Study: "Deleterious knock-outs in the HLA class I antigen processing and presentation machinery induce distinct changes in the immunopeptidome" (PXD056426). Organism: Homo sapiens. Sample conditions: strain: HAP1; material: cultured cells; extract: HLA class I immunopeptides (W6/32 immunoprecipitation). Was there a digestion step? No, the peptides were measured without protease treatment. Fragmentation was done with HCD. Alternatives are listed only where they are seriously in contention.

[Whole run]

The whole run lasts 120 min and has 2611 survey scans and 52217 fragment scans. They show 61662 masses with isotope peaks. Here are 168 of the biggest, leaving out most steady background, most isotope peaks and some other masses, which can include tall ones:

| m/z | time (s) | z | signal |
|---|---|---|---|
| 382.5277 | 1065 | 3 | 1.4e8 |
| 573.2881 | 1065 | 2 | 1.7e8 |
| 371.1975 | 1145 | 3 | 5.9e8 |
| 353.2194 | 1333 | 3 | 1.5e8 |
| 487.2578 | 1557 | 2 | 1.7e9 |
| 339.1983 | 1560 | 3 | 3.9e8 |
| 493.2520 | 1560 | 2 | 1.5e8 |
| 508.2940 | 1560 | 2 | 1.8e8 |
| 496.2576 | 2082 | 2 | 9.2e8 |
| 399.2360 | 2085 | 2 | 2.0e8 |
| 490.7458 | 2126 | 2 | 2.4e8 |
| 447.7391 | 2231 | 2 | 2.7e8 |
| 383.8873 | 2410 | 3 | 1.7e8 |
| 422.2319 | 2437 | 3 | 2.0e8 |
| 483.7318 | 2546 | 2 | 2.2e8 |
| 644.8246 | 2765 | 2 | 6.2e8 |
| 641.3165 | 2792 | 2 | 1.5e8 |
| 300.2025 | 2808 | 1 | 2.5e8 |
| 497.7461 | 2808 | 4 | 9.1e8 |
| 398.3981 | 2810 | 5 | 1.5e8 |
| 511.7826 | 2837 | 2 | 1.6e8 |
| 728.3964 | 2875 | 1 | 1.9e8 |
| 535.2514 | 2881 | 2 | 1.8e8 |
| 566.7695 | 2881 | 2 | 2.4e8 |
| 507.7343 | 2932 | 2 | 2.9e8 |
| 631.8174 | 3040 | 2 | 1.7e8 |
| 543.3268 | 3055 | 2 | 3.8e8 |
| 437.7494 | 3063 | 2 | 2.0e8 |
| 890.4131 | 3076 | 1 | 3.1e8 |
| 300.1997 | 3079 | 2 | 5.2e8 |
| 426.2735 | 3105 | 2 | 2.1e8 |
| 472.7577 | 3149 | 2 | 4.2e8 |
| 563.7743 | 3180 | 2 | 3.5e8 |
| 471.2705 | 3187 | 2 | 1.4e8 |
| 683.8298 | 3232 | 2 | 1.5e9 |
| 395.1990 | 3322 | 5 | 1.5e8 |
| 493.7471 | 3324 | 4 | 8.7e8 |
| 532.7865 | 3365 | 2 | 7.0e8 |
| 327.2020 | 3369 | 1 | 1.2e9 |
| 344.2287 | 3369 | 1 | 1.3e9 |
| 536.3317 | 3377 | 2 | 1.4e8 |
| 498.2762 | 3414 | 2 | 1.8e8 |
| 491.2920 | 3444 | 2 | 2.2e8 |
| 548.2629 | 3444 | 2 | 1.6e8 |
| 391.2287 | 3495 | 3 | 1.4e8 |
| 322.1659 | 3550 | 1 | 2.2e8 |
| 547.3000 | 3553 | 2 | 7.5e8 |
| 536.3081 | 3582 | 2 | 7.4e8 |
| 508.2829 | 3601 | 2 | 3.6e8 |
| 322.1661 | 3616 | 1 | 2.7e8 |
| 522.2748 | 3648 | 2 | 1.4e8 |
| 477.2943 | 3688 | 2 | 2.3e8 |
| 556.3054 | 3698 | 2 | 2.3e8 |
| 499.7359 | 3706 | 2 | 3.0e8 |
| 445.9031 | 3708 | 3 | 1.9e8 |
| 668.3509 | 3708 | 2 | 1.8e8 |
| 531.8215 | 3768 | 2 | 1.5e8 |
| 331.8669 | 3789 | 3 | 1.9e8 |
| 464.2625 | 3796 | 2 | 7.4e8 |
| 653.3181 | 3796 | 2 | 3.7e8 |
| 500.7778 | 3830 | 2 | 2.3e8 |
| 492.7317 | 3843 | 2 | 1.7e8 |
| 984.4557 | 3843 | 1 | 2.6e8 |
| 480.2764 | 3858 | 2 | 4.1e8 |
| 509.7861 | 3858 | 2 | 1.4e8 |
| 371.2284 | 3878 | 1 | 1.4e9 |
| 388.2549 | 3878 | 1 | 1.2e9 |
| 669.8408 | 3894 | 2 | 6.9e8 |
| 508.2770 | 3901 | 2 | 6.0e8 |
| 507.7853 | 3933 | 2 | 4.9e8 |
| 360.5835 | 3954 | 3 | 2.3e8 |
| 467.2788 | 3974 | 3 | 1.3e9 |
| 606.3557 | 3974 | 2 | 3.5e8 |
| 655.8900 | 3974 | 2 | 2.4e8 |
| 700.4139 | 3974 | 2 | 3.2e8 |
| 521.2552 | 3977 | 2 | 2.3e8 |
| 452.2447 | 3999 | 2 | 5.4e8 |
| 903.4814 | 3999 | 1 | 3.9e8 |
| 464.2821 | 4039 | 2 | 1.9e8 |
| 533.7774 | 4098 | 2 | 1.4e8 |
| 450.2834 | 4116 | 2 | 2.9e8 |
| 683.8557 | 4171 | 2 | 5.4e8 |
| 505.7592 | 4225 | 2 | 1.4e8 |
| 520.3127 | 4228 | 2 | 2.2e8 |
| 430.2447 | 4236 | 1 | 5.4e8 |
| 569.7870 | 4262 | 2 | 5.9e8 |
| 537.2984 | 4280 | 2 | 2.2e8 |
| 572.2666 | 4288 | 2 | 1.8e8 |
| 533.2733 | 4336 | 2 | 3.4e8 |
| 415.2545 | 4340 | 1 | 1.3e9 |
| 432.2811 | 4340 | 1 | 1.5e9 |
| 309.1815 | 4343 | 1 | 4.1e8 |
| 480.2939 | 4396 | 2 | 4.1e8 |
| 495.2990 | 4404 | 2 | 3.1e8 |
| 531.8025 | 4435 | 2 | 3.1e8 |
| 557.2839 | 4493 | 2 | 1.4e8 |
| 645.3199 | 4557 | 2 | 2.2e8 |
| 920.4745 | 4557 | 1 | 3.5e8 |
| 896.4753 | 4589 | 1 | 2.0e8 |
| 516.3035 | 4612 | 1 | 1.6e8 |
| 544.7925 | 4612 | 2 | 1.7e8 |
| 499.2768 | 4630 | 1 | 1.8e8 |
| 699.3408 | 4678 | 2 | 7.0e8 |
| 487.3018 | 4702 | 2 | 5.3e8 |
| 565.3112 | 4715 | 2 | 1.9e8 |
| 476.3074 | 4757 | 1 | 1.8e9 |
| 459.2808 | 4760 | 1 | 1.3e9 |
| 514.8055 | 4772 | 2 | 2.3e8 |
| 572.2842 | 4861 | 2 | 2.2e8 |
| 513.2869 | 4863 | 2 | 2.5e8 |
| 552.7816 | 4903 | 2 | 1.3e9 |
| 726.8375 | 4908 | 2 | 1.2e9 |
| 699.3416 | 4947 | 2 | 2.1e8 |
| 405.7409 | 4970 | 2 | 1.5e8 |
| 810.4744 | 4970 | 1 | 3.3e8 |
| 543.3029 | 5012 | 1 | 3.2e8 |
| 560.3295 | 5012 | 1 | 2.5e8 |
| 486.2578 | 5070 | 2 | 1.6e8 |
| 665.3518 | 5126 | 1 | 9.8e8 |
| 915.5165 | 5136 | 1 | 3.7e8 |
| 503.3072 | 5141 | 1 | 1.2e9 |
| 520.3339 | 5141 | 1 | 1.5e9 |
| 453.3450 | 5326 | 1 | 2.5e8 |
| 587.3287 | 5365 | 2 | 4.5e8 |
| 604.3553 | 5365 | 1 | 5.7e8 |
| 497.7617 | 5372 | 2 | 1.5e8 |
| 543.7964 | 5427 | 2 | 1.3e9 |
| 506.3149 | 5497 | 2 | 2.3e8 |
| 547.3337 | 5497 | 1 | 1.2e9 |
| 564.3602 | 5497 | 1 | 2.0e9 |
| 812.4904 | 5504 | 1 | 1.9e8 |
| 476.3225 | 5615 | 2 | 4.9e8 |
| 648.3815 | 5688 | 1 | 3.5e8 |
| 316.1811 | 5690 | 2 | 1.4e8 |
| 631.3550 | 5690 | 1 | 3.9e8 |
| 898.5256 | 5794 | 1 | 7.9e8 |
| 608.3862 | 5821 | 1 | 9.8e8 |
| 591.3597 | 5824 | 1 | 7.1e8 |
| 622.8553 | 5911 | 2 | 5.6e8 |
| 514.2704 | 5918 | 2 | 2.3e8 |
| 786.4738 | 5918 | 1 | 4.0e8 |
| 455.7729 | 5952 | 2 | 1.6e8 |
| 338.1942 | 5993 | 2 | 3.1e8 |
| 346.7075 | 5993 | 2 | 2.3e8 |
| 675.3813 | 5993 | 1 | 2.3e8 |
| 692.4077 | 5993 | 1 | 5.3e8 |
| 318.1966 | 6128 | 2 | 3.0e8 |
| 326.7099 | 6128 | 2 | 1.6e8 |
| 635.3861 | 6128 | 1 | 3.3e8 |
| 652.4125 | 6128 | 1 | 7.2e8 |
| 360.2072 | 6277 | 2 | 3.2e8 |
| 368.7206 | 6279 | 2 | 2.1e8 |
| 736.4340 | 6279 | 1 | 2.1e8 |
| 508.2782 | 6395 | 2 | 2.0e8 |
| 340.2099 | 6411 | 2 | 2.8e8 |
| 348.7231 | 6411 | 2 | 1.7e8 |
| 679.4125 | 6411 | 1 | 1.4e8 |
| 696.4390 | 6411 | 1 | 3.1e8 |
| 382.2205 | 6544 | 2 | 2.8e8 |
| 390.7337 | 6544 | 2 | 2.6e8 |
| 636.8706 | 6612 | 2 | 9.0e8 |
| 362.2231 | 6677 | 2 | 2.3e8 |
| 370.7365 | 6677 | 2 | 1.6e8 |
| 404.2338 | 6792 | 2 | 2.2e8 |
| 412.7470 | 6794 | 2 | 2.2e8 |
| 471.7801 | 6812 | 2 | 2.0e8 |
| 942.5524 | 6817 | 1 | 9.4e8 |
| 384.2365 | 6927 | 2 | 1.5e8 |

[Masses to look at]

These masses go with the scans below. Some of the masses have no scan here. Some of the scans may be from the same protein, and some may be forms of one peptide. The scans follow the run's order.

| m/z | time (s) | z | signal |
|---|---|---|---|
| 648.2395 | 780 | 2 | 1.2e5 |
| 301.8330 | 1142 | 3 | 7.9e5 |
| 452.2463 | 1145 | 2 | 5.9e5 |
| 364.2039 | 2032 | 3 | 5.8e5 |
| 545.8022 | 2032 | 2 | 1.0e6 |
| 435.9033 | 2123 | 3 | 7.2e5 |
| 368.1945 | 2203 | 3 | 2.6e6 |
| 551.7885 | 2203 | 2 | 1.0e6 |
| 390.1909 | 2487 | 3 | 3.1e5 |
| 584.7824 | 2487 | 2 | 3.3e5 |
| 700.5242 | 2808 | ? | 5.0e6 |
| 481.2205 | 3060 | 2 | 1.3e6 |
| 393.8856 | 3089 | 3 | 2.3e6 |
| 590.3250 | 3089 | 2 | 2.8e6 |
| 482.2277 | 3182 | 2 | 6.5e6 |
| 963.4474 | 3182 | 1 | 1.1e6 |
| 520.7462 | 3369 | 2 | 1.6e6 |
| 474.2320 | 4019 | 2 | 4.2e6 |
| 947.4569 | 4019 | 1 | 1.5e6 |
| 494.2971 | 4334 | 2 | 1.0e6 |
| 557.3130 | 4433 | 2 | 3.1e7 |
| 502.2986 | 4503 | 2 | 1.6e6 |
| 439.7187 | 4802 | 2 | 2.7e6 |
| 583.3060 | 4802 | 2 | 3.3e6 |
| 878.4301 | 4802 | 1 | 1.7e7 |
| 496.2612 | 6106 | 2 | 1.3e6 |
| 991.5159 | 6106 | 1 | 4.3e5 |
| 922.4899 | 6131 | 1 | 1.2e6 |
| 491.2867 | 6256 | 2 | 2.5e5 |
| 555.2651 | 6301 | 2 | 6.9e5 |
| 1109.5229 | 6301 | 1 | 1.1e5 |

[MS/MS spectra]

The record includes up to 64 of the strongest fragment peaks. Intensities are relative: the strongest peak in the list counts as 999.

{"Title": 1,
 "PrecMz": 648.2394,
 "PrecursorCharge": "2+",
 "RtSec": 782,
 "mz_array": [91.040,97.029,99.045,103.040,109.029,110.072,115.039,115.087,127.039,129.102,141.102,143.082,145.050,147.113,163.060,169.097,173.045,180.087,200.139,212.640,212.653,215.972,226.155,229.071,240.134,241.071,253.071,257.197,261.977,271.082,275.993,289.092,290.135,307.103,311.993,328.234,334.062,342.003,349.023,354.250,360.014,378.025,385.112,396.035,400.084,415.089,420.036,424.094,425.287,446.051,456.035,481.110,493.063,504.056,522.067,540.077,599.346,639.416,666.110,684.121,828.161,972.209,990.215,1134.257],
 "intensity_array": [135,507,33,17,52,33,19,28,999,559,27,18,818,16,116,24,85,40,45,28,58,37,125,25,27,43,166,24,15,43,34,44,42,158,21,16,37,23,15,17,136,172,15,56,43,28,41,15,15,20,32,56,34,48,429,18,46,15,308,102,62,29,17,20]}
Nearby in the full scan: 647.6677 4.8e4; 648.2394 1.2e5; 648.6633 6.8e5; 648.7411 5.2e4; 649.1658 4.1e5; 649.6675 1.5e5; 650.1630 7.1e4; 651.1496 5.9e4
Ion assignments: -
Leading candidate: none found

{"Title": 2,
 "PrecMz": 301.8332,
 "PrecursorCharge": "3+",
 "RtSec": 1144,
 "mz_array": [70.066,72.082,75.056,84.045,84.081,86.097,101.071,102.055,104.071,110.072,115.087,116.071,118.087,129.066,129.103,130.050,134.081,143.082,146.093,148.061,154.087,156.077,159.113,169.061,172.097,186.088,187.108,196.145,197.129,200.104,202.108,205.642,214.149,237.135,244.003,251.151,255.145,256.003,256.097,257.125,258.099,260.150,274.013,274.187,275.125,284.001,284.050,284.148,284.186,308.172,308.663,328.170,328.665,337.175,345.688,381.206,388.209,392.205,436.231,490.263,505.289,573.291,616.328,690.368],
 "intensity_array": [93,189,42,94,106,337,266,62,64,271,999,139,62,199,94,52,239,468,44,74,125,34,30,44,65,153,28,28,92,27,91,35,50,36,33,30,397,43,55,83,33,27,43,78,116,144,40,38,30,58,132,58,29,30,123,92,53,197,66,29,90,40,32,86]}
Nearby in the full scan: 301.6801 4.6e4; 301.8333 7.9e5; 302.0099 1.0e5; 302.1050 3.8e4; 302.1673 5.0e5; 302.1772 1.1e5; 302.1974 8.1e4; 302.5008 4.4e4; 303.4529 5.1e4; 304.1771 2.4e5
Ion assignments: 72.082 [Imm-V]; 84.045 [Imm-Q-NH3]; 86.097 [Imm-L/I]; 101.071 [Imm-Q]; 110.072 [Imm-H]; 115.087 [a2]; 118.087 [y1]; 129.066 [internal AG]; 143.082 [b2]; 186.088 [internal GQ]; 200.104 [internal AAG]; 237.135 [y2-H2O]; 251.151 [internal IH]; 255.145 [y2]; 257.125 [internal AGQ]; 275.125 [internal HH]; 308.663 [y5-NH3 2+]; 337.175 [y6-NH3 2+]; 345.688 [y6 2+]; 381.206 [y7 2+]; 388.209 [internal IHH]; 392.205 [y3]; 436.231 [internal GQIH]; 505.289 [y4]; 690.368 [y6]
Leading candidate: AAAGQIHHV
How sure: 0.99

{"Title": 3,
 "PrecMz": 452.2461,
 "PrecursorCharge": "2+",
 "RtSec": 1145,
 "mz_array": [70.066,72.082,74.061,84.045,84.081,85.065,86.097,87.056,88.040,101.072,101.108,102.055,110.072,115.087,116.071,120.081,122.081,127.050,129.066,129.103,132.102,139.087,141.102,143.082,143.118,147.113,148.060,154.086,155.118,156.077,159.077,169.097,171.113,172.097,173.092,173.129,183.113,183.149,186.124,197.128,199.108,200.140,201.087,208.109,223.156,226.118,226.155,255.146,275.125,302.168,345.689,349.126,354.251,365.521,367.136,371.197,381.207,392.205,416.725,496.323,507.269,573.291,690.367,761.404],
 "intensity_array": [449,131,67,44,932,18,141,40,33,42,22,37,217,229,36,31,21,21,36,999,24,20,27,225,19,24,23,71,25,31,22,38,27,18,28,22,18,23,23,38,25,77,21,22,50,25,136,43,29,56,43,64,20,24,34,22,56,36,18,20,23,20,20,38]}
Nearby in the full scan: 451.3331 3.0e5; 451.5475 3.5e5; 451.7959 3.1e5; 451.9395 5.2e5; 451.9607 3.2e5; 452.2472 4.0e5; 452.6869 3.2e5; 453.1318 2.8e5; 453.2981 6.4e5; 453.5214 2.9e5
Same neutral mass as scan 2, in a different charge state and at about the same time. The peaks in common include that scan's b2, y2, y3, y6, y6 2+ and y7 2+.
Ion assignments: 72.082 [Imm-V]; 84.045 [Imm-Q-NH3]; 86.097 [Imm-L/I]; 101.072 [Imm-Q]; 110.072 [Imm-H]; 115.087 [a2]; 143.082 [b2]; 186.124 [a3]; 255.146 [y2]; 345.689 [y6 2+]; 381.207 [y7 2+]; 392.205 [y3]; 416.725 [y8 2+]; 690.367 [y6]; 761.404 [y7]
Leading candidate: AAAGQIHHV
How sure: 0.95

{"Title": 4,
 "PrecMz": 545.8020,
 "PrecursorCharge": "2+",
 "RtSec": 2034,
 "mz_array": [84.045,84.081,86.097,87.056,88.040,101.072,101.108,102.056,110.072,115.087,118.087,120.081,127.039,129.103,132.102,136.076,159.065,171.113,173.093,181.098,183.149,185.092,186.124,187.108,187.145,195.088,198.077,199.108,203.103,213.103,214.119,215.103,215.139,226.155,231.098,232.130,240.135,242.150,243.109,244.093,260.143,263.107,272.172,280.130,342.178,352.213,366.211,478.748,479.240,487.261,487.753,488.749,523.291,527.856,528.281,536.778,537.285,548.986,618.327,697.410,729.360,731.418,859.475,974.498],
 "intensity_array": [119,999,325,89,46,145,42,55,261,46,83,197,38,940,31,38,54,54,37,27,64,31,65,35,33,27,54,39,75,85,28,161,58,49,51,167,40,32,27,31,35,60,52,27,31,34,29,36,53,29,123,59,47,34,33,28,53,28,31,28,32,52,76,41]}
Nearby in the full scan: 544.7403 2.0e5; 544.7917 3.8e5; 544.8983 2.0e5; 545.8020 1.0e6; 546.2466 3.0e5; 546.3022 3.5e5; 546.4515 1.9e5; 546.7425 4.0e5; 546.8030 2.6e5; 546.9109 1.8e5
Ion assignments: 84.045 [Imm-E-H2O]; 84.081 [Imm-K-NH3]; 86.097 [Imm-L/I]; 87.056 [Imm-N]; 101.072 [Imm-Q]; 101.108 [a1]; 102.056 [Imm-E]; 118.087 [y1]; 214.119 [y2-H2O]; 215.103 [y2-NH3]; 232.130 [y2]; 260.143 [b2]; 342.178 [y3-H2O]; 366.211 [b6 2+]; 478.748 [b8-NH3 2+]; 487.261 [b8 2+]; 537.285 [precursor-NH3 2+]; 618.327 [b5]; 731.418 [b6]; 859.475 [b7]
Leading candidate: KMKETLQNV
How sure: 0.99

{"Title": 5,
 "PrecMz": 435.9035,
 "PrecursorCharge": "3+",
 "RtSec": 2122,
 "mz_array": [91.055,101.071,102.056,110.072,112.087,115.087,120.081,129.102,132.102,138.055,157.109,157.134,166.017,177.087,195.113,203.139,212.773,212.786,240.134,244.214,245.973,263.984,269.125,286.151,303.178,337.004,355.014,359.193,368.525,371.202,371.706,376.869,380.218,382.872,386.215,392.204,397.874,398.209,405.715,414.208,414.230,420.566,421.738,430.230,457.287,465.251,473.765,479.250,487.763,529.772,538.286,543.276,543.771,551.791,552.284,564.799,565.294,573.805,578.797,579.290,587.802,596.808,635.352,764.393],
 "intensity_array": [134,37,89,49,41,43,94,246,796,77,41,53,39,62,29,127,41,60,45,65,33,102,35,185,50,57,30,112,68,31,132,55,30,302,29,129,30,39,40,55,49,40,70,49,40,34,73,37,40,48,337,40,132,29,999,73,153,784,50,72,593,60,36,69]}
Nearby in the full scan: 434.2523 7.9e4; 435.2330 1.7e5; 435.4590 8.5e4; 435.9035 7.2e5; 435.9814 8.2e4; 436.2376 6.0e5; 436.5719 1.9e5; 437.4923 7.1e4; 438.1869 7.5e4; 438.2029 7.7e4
Ion assignments: 101.071 [Imm-Q]; 102.056 [Imm-E]; 112.087 [Imm-R-NH3]; 120.081 [Imm-F]; 132.102 [y1]; 203.139 [y2]; 269.125 [b2-NH3]; 286.151 [b2]; 386.215 [a3]; 405.715 [b6-NH3 2+]; 414.208 [b3]; 414.230 [b6 2+]; 430.230 [precursor-NH3 3+]; 479.250 [y4]; 487.763 [b7 2+]; 543.276 [b8-H2O 2+]; 543.771 [b8-NH3 2+]; 552.284 [b8 2+]; 578.797 [b9-H2O 2+]; 579.290 [b9-NH3 2+]; 587.802 [b9 2+]; 635.352 [y5]; 764.393 [y6]
Leading candidate: REQKERFEAL
How sure: 0.99

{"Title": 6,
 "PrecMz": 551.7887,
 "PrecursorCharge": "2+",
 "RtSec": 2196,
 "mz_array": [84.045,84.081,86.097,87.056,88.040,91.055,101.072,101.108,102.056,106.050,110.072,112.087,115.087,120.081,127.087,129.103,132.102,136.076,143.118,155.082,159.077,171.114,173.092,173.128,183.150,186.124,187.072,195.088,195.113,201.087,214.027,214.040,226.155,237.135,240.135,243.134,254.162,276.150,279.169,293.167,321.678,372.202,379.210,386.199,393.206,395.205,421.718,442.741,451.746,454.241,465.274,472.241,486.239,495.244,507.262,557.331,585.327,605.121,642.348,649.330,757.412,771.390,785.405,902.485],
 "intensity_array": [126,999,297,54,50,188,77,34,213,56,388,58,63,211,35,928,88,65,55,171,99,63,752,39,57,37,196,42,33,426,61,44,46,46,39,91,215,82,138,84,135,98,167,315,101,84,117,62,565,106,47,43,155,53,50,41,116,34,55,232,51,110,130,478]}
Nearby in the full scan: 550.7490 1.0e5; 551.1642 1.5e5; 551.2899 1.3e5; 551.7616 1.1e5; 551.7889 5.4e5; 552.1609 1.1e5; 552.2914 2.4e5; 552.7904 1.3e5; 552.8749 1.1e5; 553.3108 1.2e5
Ion assignments: 84.045 [Imm-E-H2O]; 86.097 [Imm-L/I]; 102.056 [Imm-E]; 110.072 [Imm-H]; 112.087 [Imm-R-NH3]; 132.102 [y1]; 159.077 [internal GE-CO]; 173.092 [a2]; 187.072 [internal GE]; 195.088 [internal HG]; 195.113 [internal PP]; 201.087 [b2]; 243.134 [y2-H2O]; 254.162 [internal PR]; 276.150 [b5 2+]; 393.206 [b7 2+]; 421.718 [b8 2+]; 442.741 [y8-H2O 2+]; 451.746 [y8 2+]; 454.241 [b4]; 486.239 [b9 2+]; 507.262 [y9-H2O 2+]; 585.327 [internal PRPPH]; 642.348 [internal PRPPHG]; 649.330 [y6]; 757.412 [a7]; 785.405 [b7]; 902.485 [y8]
Leading candidate: AEPRPPHGEL
How sure: 0.99

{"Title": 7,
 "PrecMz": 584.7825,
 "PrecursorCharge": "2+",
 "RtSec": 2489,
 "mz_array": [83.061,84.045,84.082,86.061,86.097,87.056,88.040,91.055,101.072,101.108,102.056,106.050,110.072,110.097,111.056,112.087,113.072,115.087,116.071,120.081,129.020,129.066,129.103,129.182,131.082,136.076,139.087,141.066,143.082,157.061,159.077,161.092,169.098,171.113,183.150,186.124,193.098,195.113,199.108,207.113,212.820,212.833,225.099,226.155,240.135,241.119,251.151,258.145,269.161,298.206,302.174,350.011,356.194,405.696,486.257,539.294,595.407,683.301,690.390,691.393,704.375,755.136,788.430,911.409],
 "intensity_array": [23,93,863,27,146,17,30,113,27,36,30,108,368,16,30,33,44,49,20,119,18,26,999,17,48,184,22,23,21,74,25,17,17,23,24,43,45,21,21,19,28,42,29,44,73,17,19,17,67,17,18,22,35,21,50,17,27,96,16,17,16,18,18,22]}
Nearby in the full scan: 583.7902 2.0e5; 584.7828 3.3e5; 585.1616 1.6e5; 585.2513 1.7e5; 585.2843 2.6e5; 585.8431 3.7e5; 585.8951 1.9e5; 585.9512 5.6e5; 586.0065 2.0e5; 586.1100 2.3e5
Ion assignments: 84.045 [Imm-E-H2O]; 84.082 [Imm-K-NH3]; 86.097 [Imm-L/I]; 88.040 [Imm-D]; 101.108 [a1]; 102.056 [Imm-E]; 110.072 [Imm-H]; 240.135 [b2-H2O]; 241.119 [b2-NH3]; 251.151 [y2-H2O]; 258.145 [b2]; 269.161 [y2]; 356.194 [y3]; 486.257 [b4]; 683.301 [y6]; 911.409 [y8]
Leading candidate: KELDPDDSHL
How sure: 0.90

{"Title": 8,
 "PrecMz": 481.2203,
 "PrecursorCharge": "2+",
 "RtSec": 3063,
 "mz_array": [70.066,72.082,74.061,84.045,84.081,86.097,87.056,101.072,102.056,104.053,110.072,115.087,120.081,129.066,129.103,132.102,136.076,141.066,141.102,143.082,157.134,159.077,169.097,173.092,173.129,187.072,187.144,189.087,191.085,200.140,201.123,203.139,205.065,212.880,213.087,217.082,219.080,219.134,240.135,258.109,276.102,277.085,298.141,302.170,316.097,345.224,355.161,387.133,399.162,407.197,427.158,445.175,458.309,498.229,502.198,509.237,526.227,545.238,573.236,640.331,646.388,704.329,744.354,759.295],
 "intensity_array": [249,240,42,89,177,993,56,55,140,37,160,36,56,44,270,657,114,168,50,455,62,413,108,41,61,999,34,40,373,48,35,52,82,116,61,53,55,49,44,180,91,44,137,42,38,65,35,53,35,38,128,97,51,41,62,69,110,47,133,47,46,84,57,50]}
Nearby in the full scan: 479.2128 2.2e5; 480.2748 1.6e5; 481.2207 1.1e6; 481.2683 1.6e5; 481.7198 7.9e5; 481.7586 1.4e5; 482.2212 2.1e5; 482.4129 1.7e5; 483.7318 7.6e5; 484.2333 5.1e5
Ion assignments: 70.066 [Imm-P]; 84.045 [Imm-E-H2O]; 86.097 [Imm-L/I]; 101.072 [internal GA-CO]; 102.056 [Imm-E]; 104.053 [Imm-M]; 129.066 [internal GA]; 132.102 [y1]; 141.102 [internal AP-CO]; 159.077 [a2]; 169.097 [internal AP]; 187.072 [b2]; 203.139 [y2]; 205.065 [internal M(+15.99)G]; 240.135 [internal APA]; 258.109 [b3]; 276.102 [internal M(+15.99)GA]; 277.085 [internal EM(+15.99)]; 298.141 [internal EAP]; 355.161 [b4]; 407.197 [y4]; 445.175 [internal PAEM(+15.99)]; 502.198 [internal PAEM(+15.99)G]; 573.236 [internal PAEM(+15.99)GA]; 640.331 [y7-CH4SO]; 704.329 [y7]; 759.295 [b8]
Leading candidate: GEAPAEM(+15.99)GAL
How sure: 0.99

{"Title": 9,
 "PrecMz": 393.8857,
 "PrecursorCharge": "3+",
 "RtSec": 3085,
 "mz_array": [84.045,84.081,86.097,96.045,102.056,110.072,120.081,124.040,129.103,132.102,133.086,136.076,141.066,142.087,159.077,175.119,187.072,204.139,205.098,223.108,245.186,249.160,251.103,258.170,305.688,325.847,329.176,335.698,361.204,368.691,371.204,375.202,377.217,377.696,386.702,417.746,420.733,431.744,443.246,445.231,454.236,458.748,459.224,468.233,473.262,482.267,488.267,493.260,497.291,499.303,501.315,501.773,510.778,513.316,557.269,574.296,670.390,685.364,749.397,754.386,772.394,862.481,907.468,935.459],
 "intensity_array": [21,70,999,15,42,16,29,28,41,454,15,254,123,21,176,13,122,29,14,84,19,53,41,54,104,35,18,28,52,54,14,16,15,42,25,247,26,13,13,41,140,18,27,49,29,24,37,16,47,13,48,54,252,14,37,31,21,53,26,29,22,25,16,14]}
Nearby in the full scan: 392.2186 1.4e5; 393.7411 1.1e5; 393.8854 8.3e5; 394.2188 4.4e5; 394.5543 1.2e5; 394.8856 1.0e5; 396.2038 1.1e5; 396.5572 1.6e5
Ion assignments: 84.045 [Imm-E-H2O]; 84.081 [Imm-K-NH3]; 86.097 [Imm-L/I]; 102.056 [Imm-E]; 132.102 [y1]; 136.076 [Imm-Y]; 159.077 [a2]; 187.072 [b2]; 223.108 [internal SY-CO]; 245.186 [y2]; 251.103 [internal SY]; 371.204 [internal VRD]; 377.696 [b7-H2O 2+]; 386.702 [b7 2+]; 459.224 [b8-H2O 2+]; 468.233 [b8 2+]; 497.291 [y8 2+]; 499.303 [internal VRDK]; 557.269 [b5]; 685.364 [b6]; 754.386 [b7-H2O]; 772.394 [b7]; 907.468 [a8]; 935.459 [b8]
Leading candidate: GEVRDKSYLL
How sure: 0.99

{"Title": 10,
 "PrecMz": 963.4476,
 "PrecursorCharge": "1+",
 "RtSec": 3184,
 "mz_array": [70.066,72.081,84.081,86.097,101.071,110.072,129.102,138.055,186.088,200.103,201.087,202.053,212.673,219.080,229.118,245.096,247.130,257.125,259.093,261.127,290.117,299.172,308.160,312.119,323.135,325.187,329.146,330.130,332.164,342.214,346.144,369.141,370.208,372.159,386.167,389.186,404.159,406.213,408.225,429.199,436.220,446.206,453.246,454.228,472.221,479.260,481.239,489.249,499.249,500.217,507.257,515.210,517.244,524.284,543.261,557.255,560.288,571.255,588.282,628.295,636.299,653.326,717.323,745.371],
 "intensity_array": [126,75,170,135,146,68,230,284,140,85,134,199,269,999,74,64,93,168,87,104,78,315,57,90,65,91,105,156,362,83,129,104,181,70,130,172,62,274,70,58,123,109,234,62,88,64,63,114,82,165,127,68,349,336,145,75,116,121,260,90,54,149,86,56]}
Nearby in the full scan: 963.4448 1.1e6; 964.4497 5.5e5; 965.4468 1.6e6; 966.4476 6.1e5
Ion assignments: 72.081 [Imm-V]; 86.097 [Imm-L/I]; 101.071 [Imm-Q]; 219.080 [b2]; 229.118 [y2-H2O]; 247.130 [y2]; 257.125 [internal GQA]; 299.172 [internal LGQ]; 312.119 [internal AEE-H2O]; 325.187 [b4-CH4SO]; 329.146 [internal QAE]; 330.130 [internal AEE]; 332.164 [b3]; 370.208 [internal LGQA]; 386.167 [internal GQAE]; 389.186 [b4]; 429.199 [y4-H2O]; 446.206 [internal M(+15.99)LGQ]; 453.246 [b5-CH4SO]; 489.249 [a5]; 500.217 [b5-NH3]; 517.244 [b5]; 524.284 [b6-CH4SO]; 557.255 [y5-H2O]; 560.288 [a6]; 571.255 [b6-NH3]; 588.282 [b6]; 653.326 [b7-CH4SO]; 717.323 [b7]; 745.371 [y7]
Leading candidate: AM(+15.99)LGQAEEV
How sure: 0.99

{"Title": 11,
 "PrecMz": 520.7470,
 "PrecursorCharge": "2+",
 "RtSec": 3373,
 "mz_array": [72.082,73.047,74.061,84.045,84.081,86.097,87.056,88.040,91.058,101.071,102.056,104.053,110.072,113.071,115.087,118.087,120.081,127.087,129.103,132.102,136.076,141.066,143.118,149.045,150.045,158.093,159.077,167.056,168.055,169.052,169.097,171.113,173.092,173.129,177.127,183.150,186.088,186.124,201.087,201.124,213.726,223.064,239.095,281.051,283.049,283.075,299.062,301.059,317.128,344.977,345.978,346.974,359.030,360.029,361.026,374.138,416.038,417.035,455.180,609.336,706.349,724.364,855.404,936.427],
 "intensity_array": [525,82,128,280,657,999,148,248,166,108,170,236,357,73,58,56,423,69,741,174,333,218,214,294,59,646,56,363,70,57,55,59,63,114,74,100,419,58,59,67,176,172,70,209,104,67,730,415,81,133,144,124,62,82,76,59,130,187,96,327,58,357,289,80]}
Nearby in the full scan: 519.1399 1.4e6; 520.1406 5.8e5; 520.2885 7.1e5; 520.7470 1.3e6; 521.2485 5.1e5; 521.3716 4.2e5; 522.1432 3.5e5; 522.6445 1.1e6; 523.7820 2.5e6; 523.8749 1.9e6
Ion assignments: 74.061 [Imm-T]; 86.097 [Imm-L/I]; 87.056 [a1]; 88.040 [Imm-D]; 104.053 [Imm-M]; 132.102 [y1]; 136.076 [Imm-Y]; 158.093 [a2]; 186.088 [b2]; 317.128 [b3]; 609.336 [y5]; 706.349 [y6-H2O]; 724.364 [y6]; 855.404 [y7]
Leading candidate: NAMDGYRTL
How sure: 0.99

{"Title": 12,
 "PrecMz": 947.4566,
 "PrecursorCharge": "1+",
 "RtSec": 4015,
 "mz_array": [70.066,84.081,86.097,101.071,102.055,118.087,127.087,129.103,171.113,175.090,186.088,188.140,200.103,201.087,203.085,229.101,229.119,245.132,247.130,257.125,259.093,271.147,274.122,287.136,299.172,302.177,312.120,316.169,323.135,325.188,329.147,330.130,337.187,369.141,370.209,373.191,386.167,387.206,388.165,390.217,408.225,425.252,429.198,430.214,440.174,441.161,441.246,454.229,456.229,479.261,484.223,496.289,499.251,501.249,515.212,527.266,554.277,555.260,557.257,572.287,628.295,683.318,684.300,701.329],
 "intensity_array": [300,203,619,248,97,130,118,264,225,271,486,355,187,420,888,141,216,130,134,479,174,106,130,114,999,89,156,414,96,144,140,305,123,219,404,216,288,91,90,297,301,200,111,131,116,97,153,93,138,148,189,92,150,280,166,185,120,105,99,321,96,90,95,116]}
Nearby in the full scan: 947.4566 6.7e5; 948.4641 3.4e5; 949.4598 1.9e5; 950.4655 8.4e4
Against scan 10, the neutral mass is about 15.99 Da lighter. The peaks in common include that scan's y2. Moved by the same mass: that scan's b2 to 203.085, b3 to 316.169, b4 to 373.191, b5 to 501.249, b6 to 572.287.
Ion assignments: 86.097 [Imm-L/I]; 101.071 [Imm-Q]; 102.055 [Imm-E]; 118.087 [y1]; 175.090 [a2]; 203.085 [b2]; 229.119 [y2-H2O]; 247.130 [y2]; 257.125 [internal GQA]; 299.172 [internal LGQ]; 312.120 [internal AEE-H2O]; 316.169 [b3]; 329.147 [internal QAE]; 330.130 [internal AEE]; 370.209 [internal LGQA]; 373.191 [b4]; 386.167 [internal GQAE]; 429.198 [y4-H2O]; 430.214 [internal MLGQ]; 484.223 [b5-NH3]; 501.249 [b5]; 554.277 [b6-H2O]; 555.260 [b6-NH3]; 557.257 [y5-H2O]; 572.287 [b6]; 683.318 [b7-H2O]; 684.300 [b7-NH3]; 701.329 [b7]
Leading candidate: AMLGQAEEV
How sure: 0.99

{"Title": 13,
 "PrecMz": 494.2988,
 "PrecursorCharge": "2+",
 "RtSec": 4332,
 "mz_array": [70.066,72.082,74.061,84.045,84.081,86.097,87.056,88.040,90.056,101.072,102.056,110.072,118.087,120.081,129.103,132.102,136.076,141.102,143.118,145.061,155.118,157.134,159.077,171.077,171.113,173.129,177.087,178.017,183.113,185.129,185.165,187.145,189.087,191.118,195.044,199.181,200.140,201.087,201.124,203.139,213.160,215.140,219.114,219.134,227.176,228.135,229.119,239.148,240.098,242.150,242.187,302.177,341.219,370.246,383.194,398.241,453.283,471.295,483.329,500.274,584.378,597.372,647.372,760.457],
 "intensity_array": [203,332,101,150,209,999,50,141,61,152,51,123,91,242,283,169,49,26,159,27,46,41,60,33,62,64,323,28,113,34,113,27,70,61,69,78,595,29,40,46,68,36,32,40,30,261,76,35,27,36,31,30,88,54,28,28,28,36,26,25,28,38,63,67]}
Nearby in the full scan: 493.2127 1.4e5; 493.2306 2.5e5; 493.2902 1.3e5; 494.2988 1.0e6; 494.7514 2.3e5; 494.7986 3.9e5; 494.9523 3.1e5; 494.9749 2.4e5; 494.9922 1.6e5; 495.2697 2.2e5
Ion assignments: 74.061 [Imm-T]; 84.045 [Imm-Q-NH3]; 84.081 [Imm-K-NH3]; 86.097 [Imm-L/I]; 87.056 [a1]; 90.056 [y1]; 101.072 [Imm-Q]; 159.077 [y2-H2O]; 177.087 [y2]; 200.140 [a2]; 228.135 [b2]; 341.219 [b3]; 370.246 [internal IKQ]; 471.295 [internal KQLT]; 483.329 [internal LIKQ]; 597.372 [b5]; 647.372 [y6]; 760.457 [y7]
Leading candidate: NLIKQLTSA
How sure: 0.95

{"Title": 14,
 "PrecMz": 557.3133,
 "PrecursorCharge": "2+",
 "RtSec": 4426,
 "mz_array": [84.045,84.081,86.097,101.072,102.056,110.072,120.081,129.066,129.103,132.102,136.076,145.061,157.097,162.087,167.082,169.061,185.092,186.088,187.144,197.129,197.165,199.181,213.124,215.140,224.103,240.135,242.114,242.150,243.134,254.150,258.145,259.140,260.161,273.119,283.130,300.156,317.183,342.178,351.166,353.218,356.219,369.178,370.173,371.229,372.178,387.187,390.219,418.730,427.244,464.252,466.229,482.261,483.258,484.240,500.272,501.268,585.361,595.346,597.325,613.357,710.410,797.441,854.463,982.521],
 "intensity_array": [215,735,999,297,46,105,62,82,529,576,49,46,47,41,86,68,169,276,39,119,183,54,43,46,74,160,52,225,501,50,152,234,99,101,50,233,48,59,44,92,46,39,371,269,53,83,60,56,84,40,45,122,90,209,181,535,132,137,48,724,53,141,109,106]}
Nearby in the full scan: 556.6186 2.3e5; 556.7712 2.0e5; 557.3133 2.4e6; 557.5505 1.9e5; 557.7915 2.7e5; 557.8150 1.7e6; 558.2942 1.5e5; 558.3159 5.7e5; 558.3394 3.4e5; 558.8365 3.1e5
Ion assignments: 84.045 [Imm-E-H2O]; 84.081 [Imm-K-NH3]; 86.097 [Imm-L/I]; 101.072 [Imm-Q]; 102.056 [Imm-E]; 132.102 [y1]; 145.061 [internal SG]; 157.097 [internal PS-CO]; 167.082 [internal PS-H2O]; 185.092 [internal PS]; 186.088 [internal GQ]; 224.103 [internal PSG-H2O]; 240.135 [b2-H2O]; 242.114 [internal PSG]; 242.150 [y2-H2O]; 243.134 [y2-NH3]; 258.145 [b2]; 260.161 [y2]; 273.119 [internal SGQ]; 300.156 [y3-NH3]; 317.183 [y3]; 353.218 [b3-H2O]; 356.219 [internal IEL]; 370.173 [internal PSGQ]; 371.229 [b3]; 372.178 [internal EIE]; 387.187 [y4-NH3]; 390.219 [b7-H2O 2+]; 418.730 [b8-H2O 2+]; 482.261 [b4-H2O]; 483.258 [y5-H2O]; 484.240 [y5-NH3]; 500.272 [b4]; 501.268 [y5]; 585.361 [a5]; 595.346 [b5-H2O]; 597.325 [y6-NH3]; 613.357 [b5]; 710.410 [b6]; 797.441 [b7]; 854.463 [b8]; 982.521 [b9]
Leading candidate: KEIELPSGQL
How sure: 0.99

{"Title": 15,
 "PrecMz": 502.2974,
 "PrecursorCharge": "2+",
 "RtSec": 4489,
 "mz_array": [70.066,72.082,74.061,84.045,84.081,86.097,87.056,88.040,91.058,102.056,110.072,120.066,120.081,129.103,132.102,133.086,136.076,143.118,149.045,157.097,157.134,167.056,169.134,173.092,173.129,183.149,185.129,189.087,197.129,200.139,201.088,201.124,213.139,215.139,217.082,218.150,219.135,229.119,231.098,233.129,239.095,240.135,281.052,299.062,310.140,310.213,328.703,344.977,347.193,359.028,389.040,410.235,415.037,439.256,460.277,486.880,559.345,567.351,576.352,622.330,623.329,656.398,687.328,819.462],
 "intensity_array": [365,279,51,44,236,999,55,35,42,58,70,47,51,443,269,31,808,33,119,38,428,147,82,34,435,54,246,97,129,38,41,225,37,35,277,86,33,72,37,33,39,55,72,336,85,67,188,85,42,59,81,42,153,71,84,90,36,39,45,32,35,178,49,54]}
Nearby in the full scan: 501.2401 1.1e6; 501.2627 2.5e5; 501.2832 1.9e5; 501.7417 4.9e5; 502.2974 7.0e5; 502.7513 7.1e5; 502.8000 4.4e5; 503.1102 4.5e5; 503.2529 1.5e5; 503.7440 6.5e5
Ion assignments: 70.066 [Imm-P]; 72.082 [Imm-V]; 84.045 [Imm-E-H2O]; 84.081 [Imm-K-NH3]; 86.097 [Imm-L/I]; 102.056 [Imm-E]; 136.076 [Imm-Y]; 157.134 [a2]; 169.134 [internal PV-CO]; 185.129 [b2]; 197.129 [internal PV]; 200.139 [y2-H2O]; 201.124 [y2-NH3]; 218.150 [y2]; 310.213 [internal PVL]; 328.703 [y6 2+]; 347.193 [y3]; 410.235 [y7 2+]; 439.256 [internal PVLE]; 460.277 [y4]; 559.345 [y5]; 567.351 [internal PVLEK]; 656.398 [y6]; 819.462 [y7]
Leading candidate: ALYPVLEKA
How sure: 0.98

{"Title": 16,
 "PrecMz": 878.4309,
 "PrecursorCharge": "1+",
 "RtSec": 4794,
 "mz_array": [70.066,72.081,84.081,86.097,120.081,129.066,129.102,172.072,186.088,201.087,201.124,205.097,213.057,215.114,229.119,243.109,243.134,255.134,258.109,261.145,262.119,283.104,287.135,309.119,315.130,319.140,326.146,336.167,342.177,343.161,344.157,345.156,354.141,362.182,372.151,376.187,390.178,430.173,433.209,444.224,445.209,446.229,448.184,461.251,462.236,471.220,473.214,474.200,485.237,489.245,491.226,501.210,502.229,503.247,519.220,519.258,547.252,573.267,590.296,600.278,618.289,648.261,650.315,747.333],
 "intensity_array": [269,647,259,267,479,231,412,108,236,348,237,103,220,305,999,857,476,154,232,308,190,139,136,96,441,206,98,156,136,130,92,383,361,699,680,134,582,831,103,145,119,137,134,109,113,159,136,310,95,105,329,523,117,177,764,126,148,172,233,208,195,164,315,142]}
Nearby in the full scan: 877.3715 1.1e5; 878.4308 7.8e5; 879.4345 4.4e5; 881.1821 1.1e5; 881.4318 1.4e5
Ion assignments: 72.081 [Imm-V]; 86.097 [Imm-L/I]; 120.081 [Imm-F]; 172.072 [internal GGG]; 186.088 [internal GGA]; 201.124 [a2]; 229.119 [b2]; 243.109 [internal GGGA]; 243.134 [y2-H2O]; 258.109 [internal GAE]; 261.145 [y2]; 262.119 [internal FGG]; 315.130 [internal GGAE]; 319.140 [internal FGGG]; 376.187 [b3]; 433.209 [b4]; 446.229 [y5]; 485.237 [y6-H2O]; 503.247 [y6]; 519.258 [a6]; 547.252 [b6]; 590.296 [a7]; 600.278 [b7-H2O]; 618.289 [b7]; 650.315 [y7]; 747.333 [b8]
Leading candidate: VEFGGGAEL
How sure: 0.99

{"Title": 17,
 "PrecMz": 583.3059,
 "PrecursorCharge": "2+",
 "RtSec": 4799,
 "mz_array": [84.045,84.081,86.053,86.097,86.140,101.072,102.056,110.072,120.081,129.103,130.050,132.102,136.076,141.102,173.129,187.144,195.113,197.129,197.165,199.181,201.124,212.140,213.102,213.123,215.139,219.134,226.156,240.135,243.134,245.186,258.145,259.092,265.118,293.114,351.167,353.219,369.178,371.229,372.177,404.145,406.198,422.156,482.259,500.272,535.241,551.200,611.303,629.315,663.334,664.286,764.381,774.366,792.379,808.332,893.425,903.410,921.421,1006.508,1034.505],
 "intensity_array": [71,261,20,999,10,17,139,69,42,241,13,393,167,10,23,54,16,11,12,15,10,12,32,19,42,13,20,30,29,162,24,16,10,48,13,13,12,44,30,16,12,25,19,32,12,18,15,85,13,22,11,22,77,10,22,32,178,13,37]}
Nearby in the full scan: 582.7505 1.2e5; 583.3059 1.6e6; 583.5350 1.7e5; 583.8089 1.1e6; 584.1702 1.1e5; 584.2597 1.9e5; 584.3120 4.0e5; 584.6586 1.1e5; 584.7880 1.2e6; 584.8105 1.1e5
Ion assignments: 84.045 [Imm-E-H2O]; 84.081 [Imm-K-NH3]; 86.097 [Imm-L/I]; 102.056 [Imm-E]; 132.102 [y1]; 136.076 [Imm-Y]; 215.139 [internal EI-CO]; 240.135 [b2-H2O]; 243.134 [internal EI]; 245.186 [y2]; 258.145 [b2]; 259.092 [internal EE]; 265.118 [internal EY-CO]; 293.114 [internal EY]; 353.219 [b3-H2O]; 371.229 [b3]; 372.177 [internal EIE]; 404.145 [internal EEY-H2O]; 406.198 [internal YEL]; 422.156 [internal EEY]; 482.259 [b4-H2O]; 500.272 [b4]; 535.241 [internal IEEY]; 551.200 [internal EEYE]; 611.303 [b5-H2O]; 629.315 [b5]; 764.381 [a6]; 774.366 [b6-H2O]; 792.379 [b6]; 893.425 [a7]; 903.410 [b7-H2O]; 921.421 [b7]; 1006.508 [a8]; 1034.505 [b8]
Leading candidate: KEIEEYELL
How sure: 0.99

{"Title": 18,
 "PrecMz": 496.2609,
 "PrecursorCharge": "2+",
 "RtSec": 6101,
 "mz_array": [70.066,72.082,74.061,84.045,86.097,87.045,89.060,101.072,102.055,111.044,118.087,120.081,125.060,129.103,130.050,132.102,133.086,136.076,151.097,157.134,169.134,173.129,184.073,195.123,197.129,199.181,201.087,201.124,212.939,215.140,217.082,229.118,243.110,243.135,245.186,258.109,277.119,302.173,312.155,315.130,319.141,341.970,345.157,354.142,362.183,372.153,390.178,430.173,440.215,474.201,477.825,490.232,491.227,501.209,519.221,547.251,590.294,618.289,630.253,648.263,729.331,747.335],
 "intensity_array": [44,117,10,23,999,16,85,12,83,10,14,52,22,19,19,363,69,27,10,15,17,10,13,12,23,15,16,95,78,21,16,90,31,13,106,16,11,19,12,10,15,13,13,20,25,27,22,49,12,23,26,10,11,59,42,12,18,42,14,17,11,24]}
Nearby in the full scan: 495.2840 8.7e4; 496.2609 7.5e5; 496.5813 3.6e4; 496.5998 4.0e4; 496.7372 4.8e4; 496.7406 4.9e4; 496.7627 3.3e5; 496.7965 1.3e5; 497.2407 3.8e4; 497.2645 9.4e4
Relative to scan 16, the neutral mass is about 113.08 Da heavier. Shared peaks include that scan's b2, b6, b7 and b8.
Ion assignments: 72.082 [Imm-V]; 84.045 [Imm-E-H2O]; 86.097 [Imm-L/I]; 102.055 [Imm-E]; 120.081 [Imm-F]; 132.102 [y1]; 201.087 [internal AE]; 201.124 [a2]; 215.140 [internal EL-CO]; 229.118 [b2]; 243.110 [internal GGGA]; 243.135 [internal EL]; 245.186 [y2]; 258.109 [internal GAE]; 277.119 [internal EF]; 315.130 [internal GGAE]; 319.141 [internal FGGG]; 490.232 [b5]; 547.251 [b6]; 590.294 [a7]; 618.289 [b7]; 747.335 [b8]
Leading candidate: VEFGGGAELL
How sure: 0.98

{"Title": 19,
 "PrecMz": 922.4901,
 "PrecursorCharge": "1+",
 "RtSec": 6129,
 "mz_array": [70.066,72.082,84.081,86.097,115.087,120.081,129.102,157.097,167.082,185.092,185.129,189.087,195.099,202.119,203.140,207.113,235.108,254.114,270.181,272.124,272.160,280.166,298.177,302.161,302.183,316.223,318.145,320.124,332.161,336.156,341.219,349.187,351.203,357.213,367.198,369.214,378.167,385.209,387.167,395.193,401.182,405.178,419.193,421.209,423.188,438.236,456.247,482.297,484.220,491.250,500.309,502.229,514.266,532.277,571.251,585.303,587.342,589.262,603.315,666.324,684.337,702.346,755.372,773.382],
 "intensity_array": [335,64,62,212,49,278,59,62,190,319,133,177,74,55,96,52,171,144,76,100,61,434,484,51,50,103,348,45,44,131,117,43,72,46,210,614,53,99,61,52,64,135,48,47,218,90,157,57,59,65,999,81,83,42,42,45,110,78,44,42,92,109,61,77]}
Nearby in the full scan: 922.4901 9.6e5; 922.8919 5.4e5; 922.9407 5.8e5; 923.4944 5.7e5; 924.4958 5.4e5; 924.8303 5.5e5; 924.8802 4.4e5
Ion assignments: 70.066 [Imm-P]; 86.097 [Imm-L/I]; 120.081 [Imm-F]; 185.129 [y2-H2O]; 189.087 [b2]; 203.140 [y2]; 254.114 [internal SPS-H2O]; 272.124 [internal SPS]; 272.160 [internal SLA]; 280.166 [internal PSL-H2O]; 298.177 [internal PSL]; 316.223 [y3]; 332.161 [internal FSP]; 336.156 [b3]; 369.214 [internal PSLA]; 385.209 [internal SPSL]; 395.193 [a4]; 405.178 [b4-H2O]; 419.193 [internal FSPS]; 423.188 [b4]; 482.297 [y5-H2O]; 500.309 [y5]; 502.229 [b5-H2O]; 587.342 [y6]; 589.262 [b6-H2O]; 702.346 [b7-H2O]; 773.382 [b8-H2O]
Leading candidate: STFSPSLAL
How sure: 0.99

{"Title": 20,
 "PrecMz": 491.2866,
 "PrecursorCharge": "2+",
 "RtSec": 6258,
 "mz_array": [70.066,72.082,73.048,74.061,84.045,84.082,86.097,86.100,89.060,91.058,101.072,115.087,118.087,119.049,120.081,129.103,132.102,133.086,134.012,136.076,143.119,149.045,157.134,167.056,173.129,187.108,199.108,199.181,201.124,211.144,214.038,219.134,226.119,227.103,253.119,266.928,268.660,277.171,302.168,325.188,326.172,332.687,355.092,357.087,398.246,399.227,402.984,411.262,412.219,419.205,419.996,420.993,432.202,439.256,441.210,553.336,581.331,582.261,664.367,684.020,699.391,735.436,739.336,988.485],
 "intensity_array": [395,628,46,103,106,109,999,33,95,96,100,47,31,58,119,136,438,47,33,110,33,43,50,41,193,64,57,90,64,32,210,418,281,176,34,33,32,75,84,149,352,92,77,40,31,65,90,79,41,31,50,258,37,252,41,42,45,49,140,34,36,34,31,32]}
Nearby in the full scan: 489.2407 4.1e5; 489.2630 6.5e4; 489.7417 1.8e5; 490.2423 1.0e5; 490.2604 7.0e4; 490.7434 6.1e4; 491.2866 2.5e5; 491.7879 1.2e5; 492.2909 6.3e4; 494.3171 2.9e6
Ion assignments: 70.066 [Imm-P]; 72.082 [Imm-V]; 84.045 [Imm-E-H2O]; 86.097 [Imm-L/I]; 101.072 [Imm-Q]; 132.102 [y1]; 187.108 [internal VS]; 199.108 [a2]; 201.124 [y2-H2O]; 211.144 [internal IP]; 219.134 [y2]; 226.119 [internal PQ]; 227.103 [b2]; 325.188 [internal PQV]; 326.172 [b3]; 411.262 [a4]; 412.219 [internal PQVS]; 439.256 [b4]; 664.367 [b6]
Leading candidate: PEVIPQVSL
How sure: 0.99

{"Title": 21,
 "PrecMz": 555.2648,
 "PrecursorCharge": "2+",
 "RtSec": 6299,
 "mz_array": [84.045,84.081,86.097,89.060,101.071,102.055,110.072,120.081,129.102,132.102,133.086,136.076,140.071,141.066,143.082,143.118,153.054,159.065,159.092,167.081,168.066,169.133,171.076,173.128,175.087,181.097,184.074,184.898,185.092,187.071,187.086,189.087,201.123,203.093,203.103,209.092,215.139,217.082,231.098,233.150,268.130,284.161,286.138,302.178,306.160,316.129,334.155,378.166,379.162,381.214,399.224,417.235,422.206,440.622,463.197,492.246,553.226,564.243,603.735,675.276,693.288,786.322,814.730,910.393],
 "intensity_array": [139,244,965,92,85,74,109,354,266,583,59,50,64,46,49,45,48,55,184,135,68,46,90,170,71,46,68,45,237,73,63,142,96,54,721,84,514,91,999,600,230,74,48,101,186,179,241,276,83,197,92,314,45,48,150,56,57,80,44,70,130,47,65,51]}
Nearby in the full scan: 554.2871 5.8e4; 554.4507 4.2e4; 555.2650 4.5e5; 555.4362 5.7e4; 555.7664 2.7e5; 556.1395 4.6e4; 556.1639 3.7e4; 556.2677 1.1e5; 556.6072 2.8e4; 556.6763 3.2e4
Ion assignments: 84.045 [Imm-E-H2O]; 86.097 [Imm-L/I]; 102.055 [Imm-E]; 120.081 [Imm-F]; 132.102 [y1]; 159.092 [Imm-W]; 167.081 [internal PS-H2O]; 171.076 [internal ST-H2O]; 185.092 [internal PS]; 189.087 [internal ST]; 203.103 [a2]; 215.139 [y2-H2O]; 231.098 [b2]; 233.150 [y2]; 268.130 [internal PST-H2O]; 286.138 [internal PST]; 306.160 [internal FW-CO]; 316.129 [internal WE]; 334.155 [internal FW]; 378.166 [b3]; 399.224 [y4-H2O]; 417.235 [y4]; 463.197 [internal EFW]; 564.243 [b4]; 675.276 [b5-H2O]; 693.288 [b5]
Leading candidate: TEFWEPSTL
How sure: 0.99

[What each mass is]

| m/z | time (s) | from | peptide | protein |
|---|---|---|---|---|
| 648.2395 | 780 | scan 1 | not assigned | - |
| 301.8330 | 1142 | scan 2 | AAAGQIHHV | SPTLC2 |
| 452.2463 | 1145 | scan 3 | AAAGQIHHV | SPTLC2 |
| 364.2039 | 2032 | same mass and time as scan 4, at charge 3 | KMKETLQNV | SPART |
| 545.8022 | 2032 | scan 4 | KMKETLQNV | SPART |
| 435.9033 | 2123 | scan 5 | REQKERFEAL | RCAN3 |
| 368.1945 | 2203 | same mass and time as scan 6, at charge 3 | AEPRPPHGEL | TYMS |
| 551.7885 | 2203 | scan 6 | AEPRPPHGEL | TYMS |
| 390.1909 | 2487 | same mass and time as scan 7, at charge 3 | KELDPDDSHL | BRD9 |
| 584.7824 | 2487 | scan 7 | KELDPDDSHL | BRD9 |
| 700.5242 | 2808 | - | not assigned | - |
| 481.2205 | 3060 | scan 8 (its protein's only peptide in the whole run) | GEAPAEM(+15.99)GAL | EHMT2 (rests on one peptide) |
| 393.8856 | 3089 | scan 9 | GEVRDKSYLL | RCAN3 |
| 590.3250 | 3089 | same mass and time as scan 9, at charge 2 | GEVRDKSYLL | RCAN3 |
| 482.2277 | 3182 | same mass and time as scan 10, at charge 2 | AM(+15.99)LGQAEEV | TCP1 |
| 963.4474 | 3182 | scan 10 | AM(+15.99)LGQAEEV | TCP1 |
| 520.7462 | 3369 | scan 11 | NAMDGYRTL | ATP11C |
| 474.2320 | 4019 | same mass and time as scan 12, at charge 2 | AMLGQAEEV | TCP1 |
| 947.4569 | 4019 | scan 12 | AMLGQAEEV | TCP1 |
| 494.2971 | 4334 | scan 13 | NLIKQLTSA | PIGO |
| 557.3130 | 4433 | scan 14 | KEIELPSGQL | NAT10 |
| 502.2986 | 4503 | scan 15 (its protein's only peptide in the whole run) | ALYPVLEKA | TTI1 (rests on one peptide) |
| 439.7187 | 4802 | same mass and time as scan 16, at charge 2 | VEFGGGAEL | URM1 |
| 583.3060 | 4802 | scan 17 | KEIEEYELL | ATP11C |
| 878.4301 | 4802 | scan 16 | VEFGGGAEL | URM1 |
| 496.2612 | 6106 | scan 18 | VEFGGGAELL | URM1 |
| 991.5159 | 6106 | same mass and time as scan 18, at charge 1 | VEFGGGAELL | URM1 |
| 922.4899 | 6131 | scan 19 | STFSPSLAL | NAT10 |
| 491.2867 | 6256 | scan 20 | PEVIPQVSL | PIGO |
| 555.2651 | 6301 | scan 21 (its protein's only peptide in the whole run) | TEFWEPSTL | NRDE2 (rests on one peptide) |
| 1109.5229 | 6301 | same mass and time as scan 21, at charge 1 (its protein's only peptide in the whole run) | TEFWEPSTL | NRDE2 (rests on one peptide) |

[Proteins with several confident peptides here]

- Scans 5 and 9: 2 peptides of Calcipressin-3 (RCAN3, Q9UKA8). These scans cover residues 62-71 and 128-137 of its 241 residues.
- Scans 11 and 17: 2 peptides of Phospholipid-transporting ATPase IG (ATP11C, Q8NB49). These scans cover residues 530-538 and 591-599 of its 1132 residues.
- Scans 13 and 20: 2 peptides of GPI ethanolamine phosphate transferase 3, catalytic subunit (PIGO, Q8TEQ8). These scans cover residues 162-170 and 315-323 of its 1089 residues.
- Scans 14 and 19: 2 peptides of RNA cytidine acetyltransferase (NAT10, Q9H0A0). These scans cover residues 784-792 and 882-891 of its 1025 residues.
- Scans 16 and 18: 2 peptides of Ubiquitin-related modifier 1 (URM1, Q9BTM9). These scans cover residues 9-18 of its 101 residues.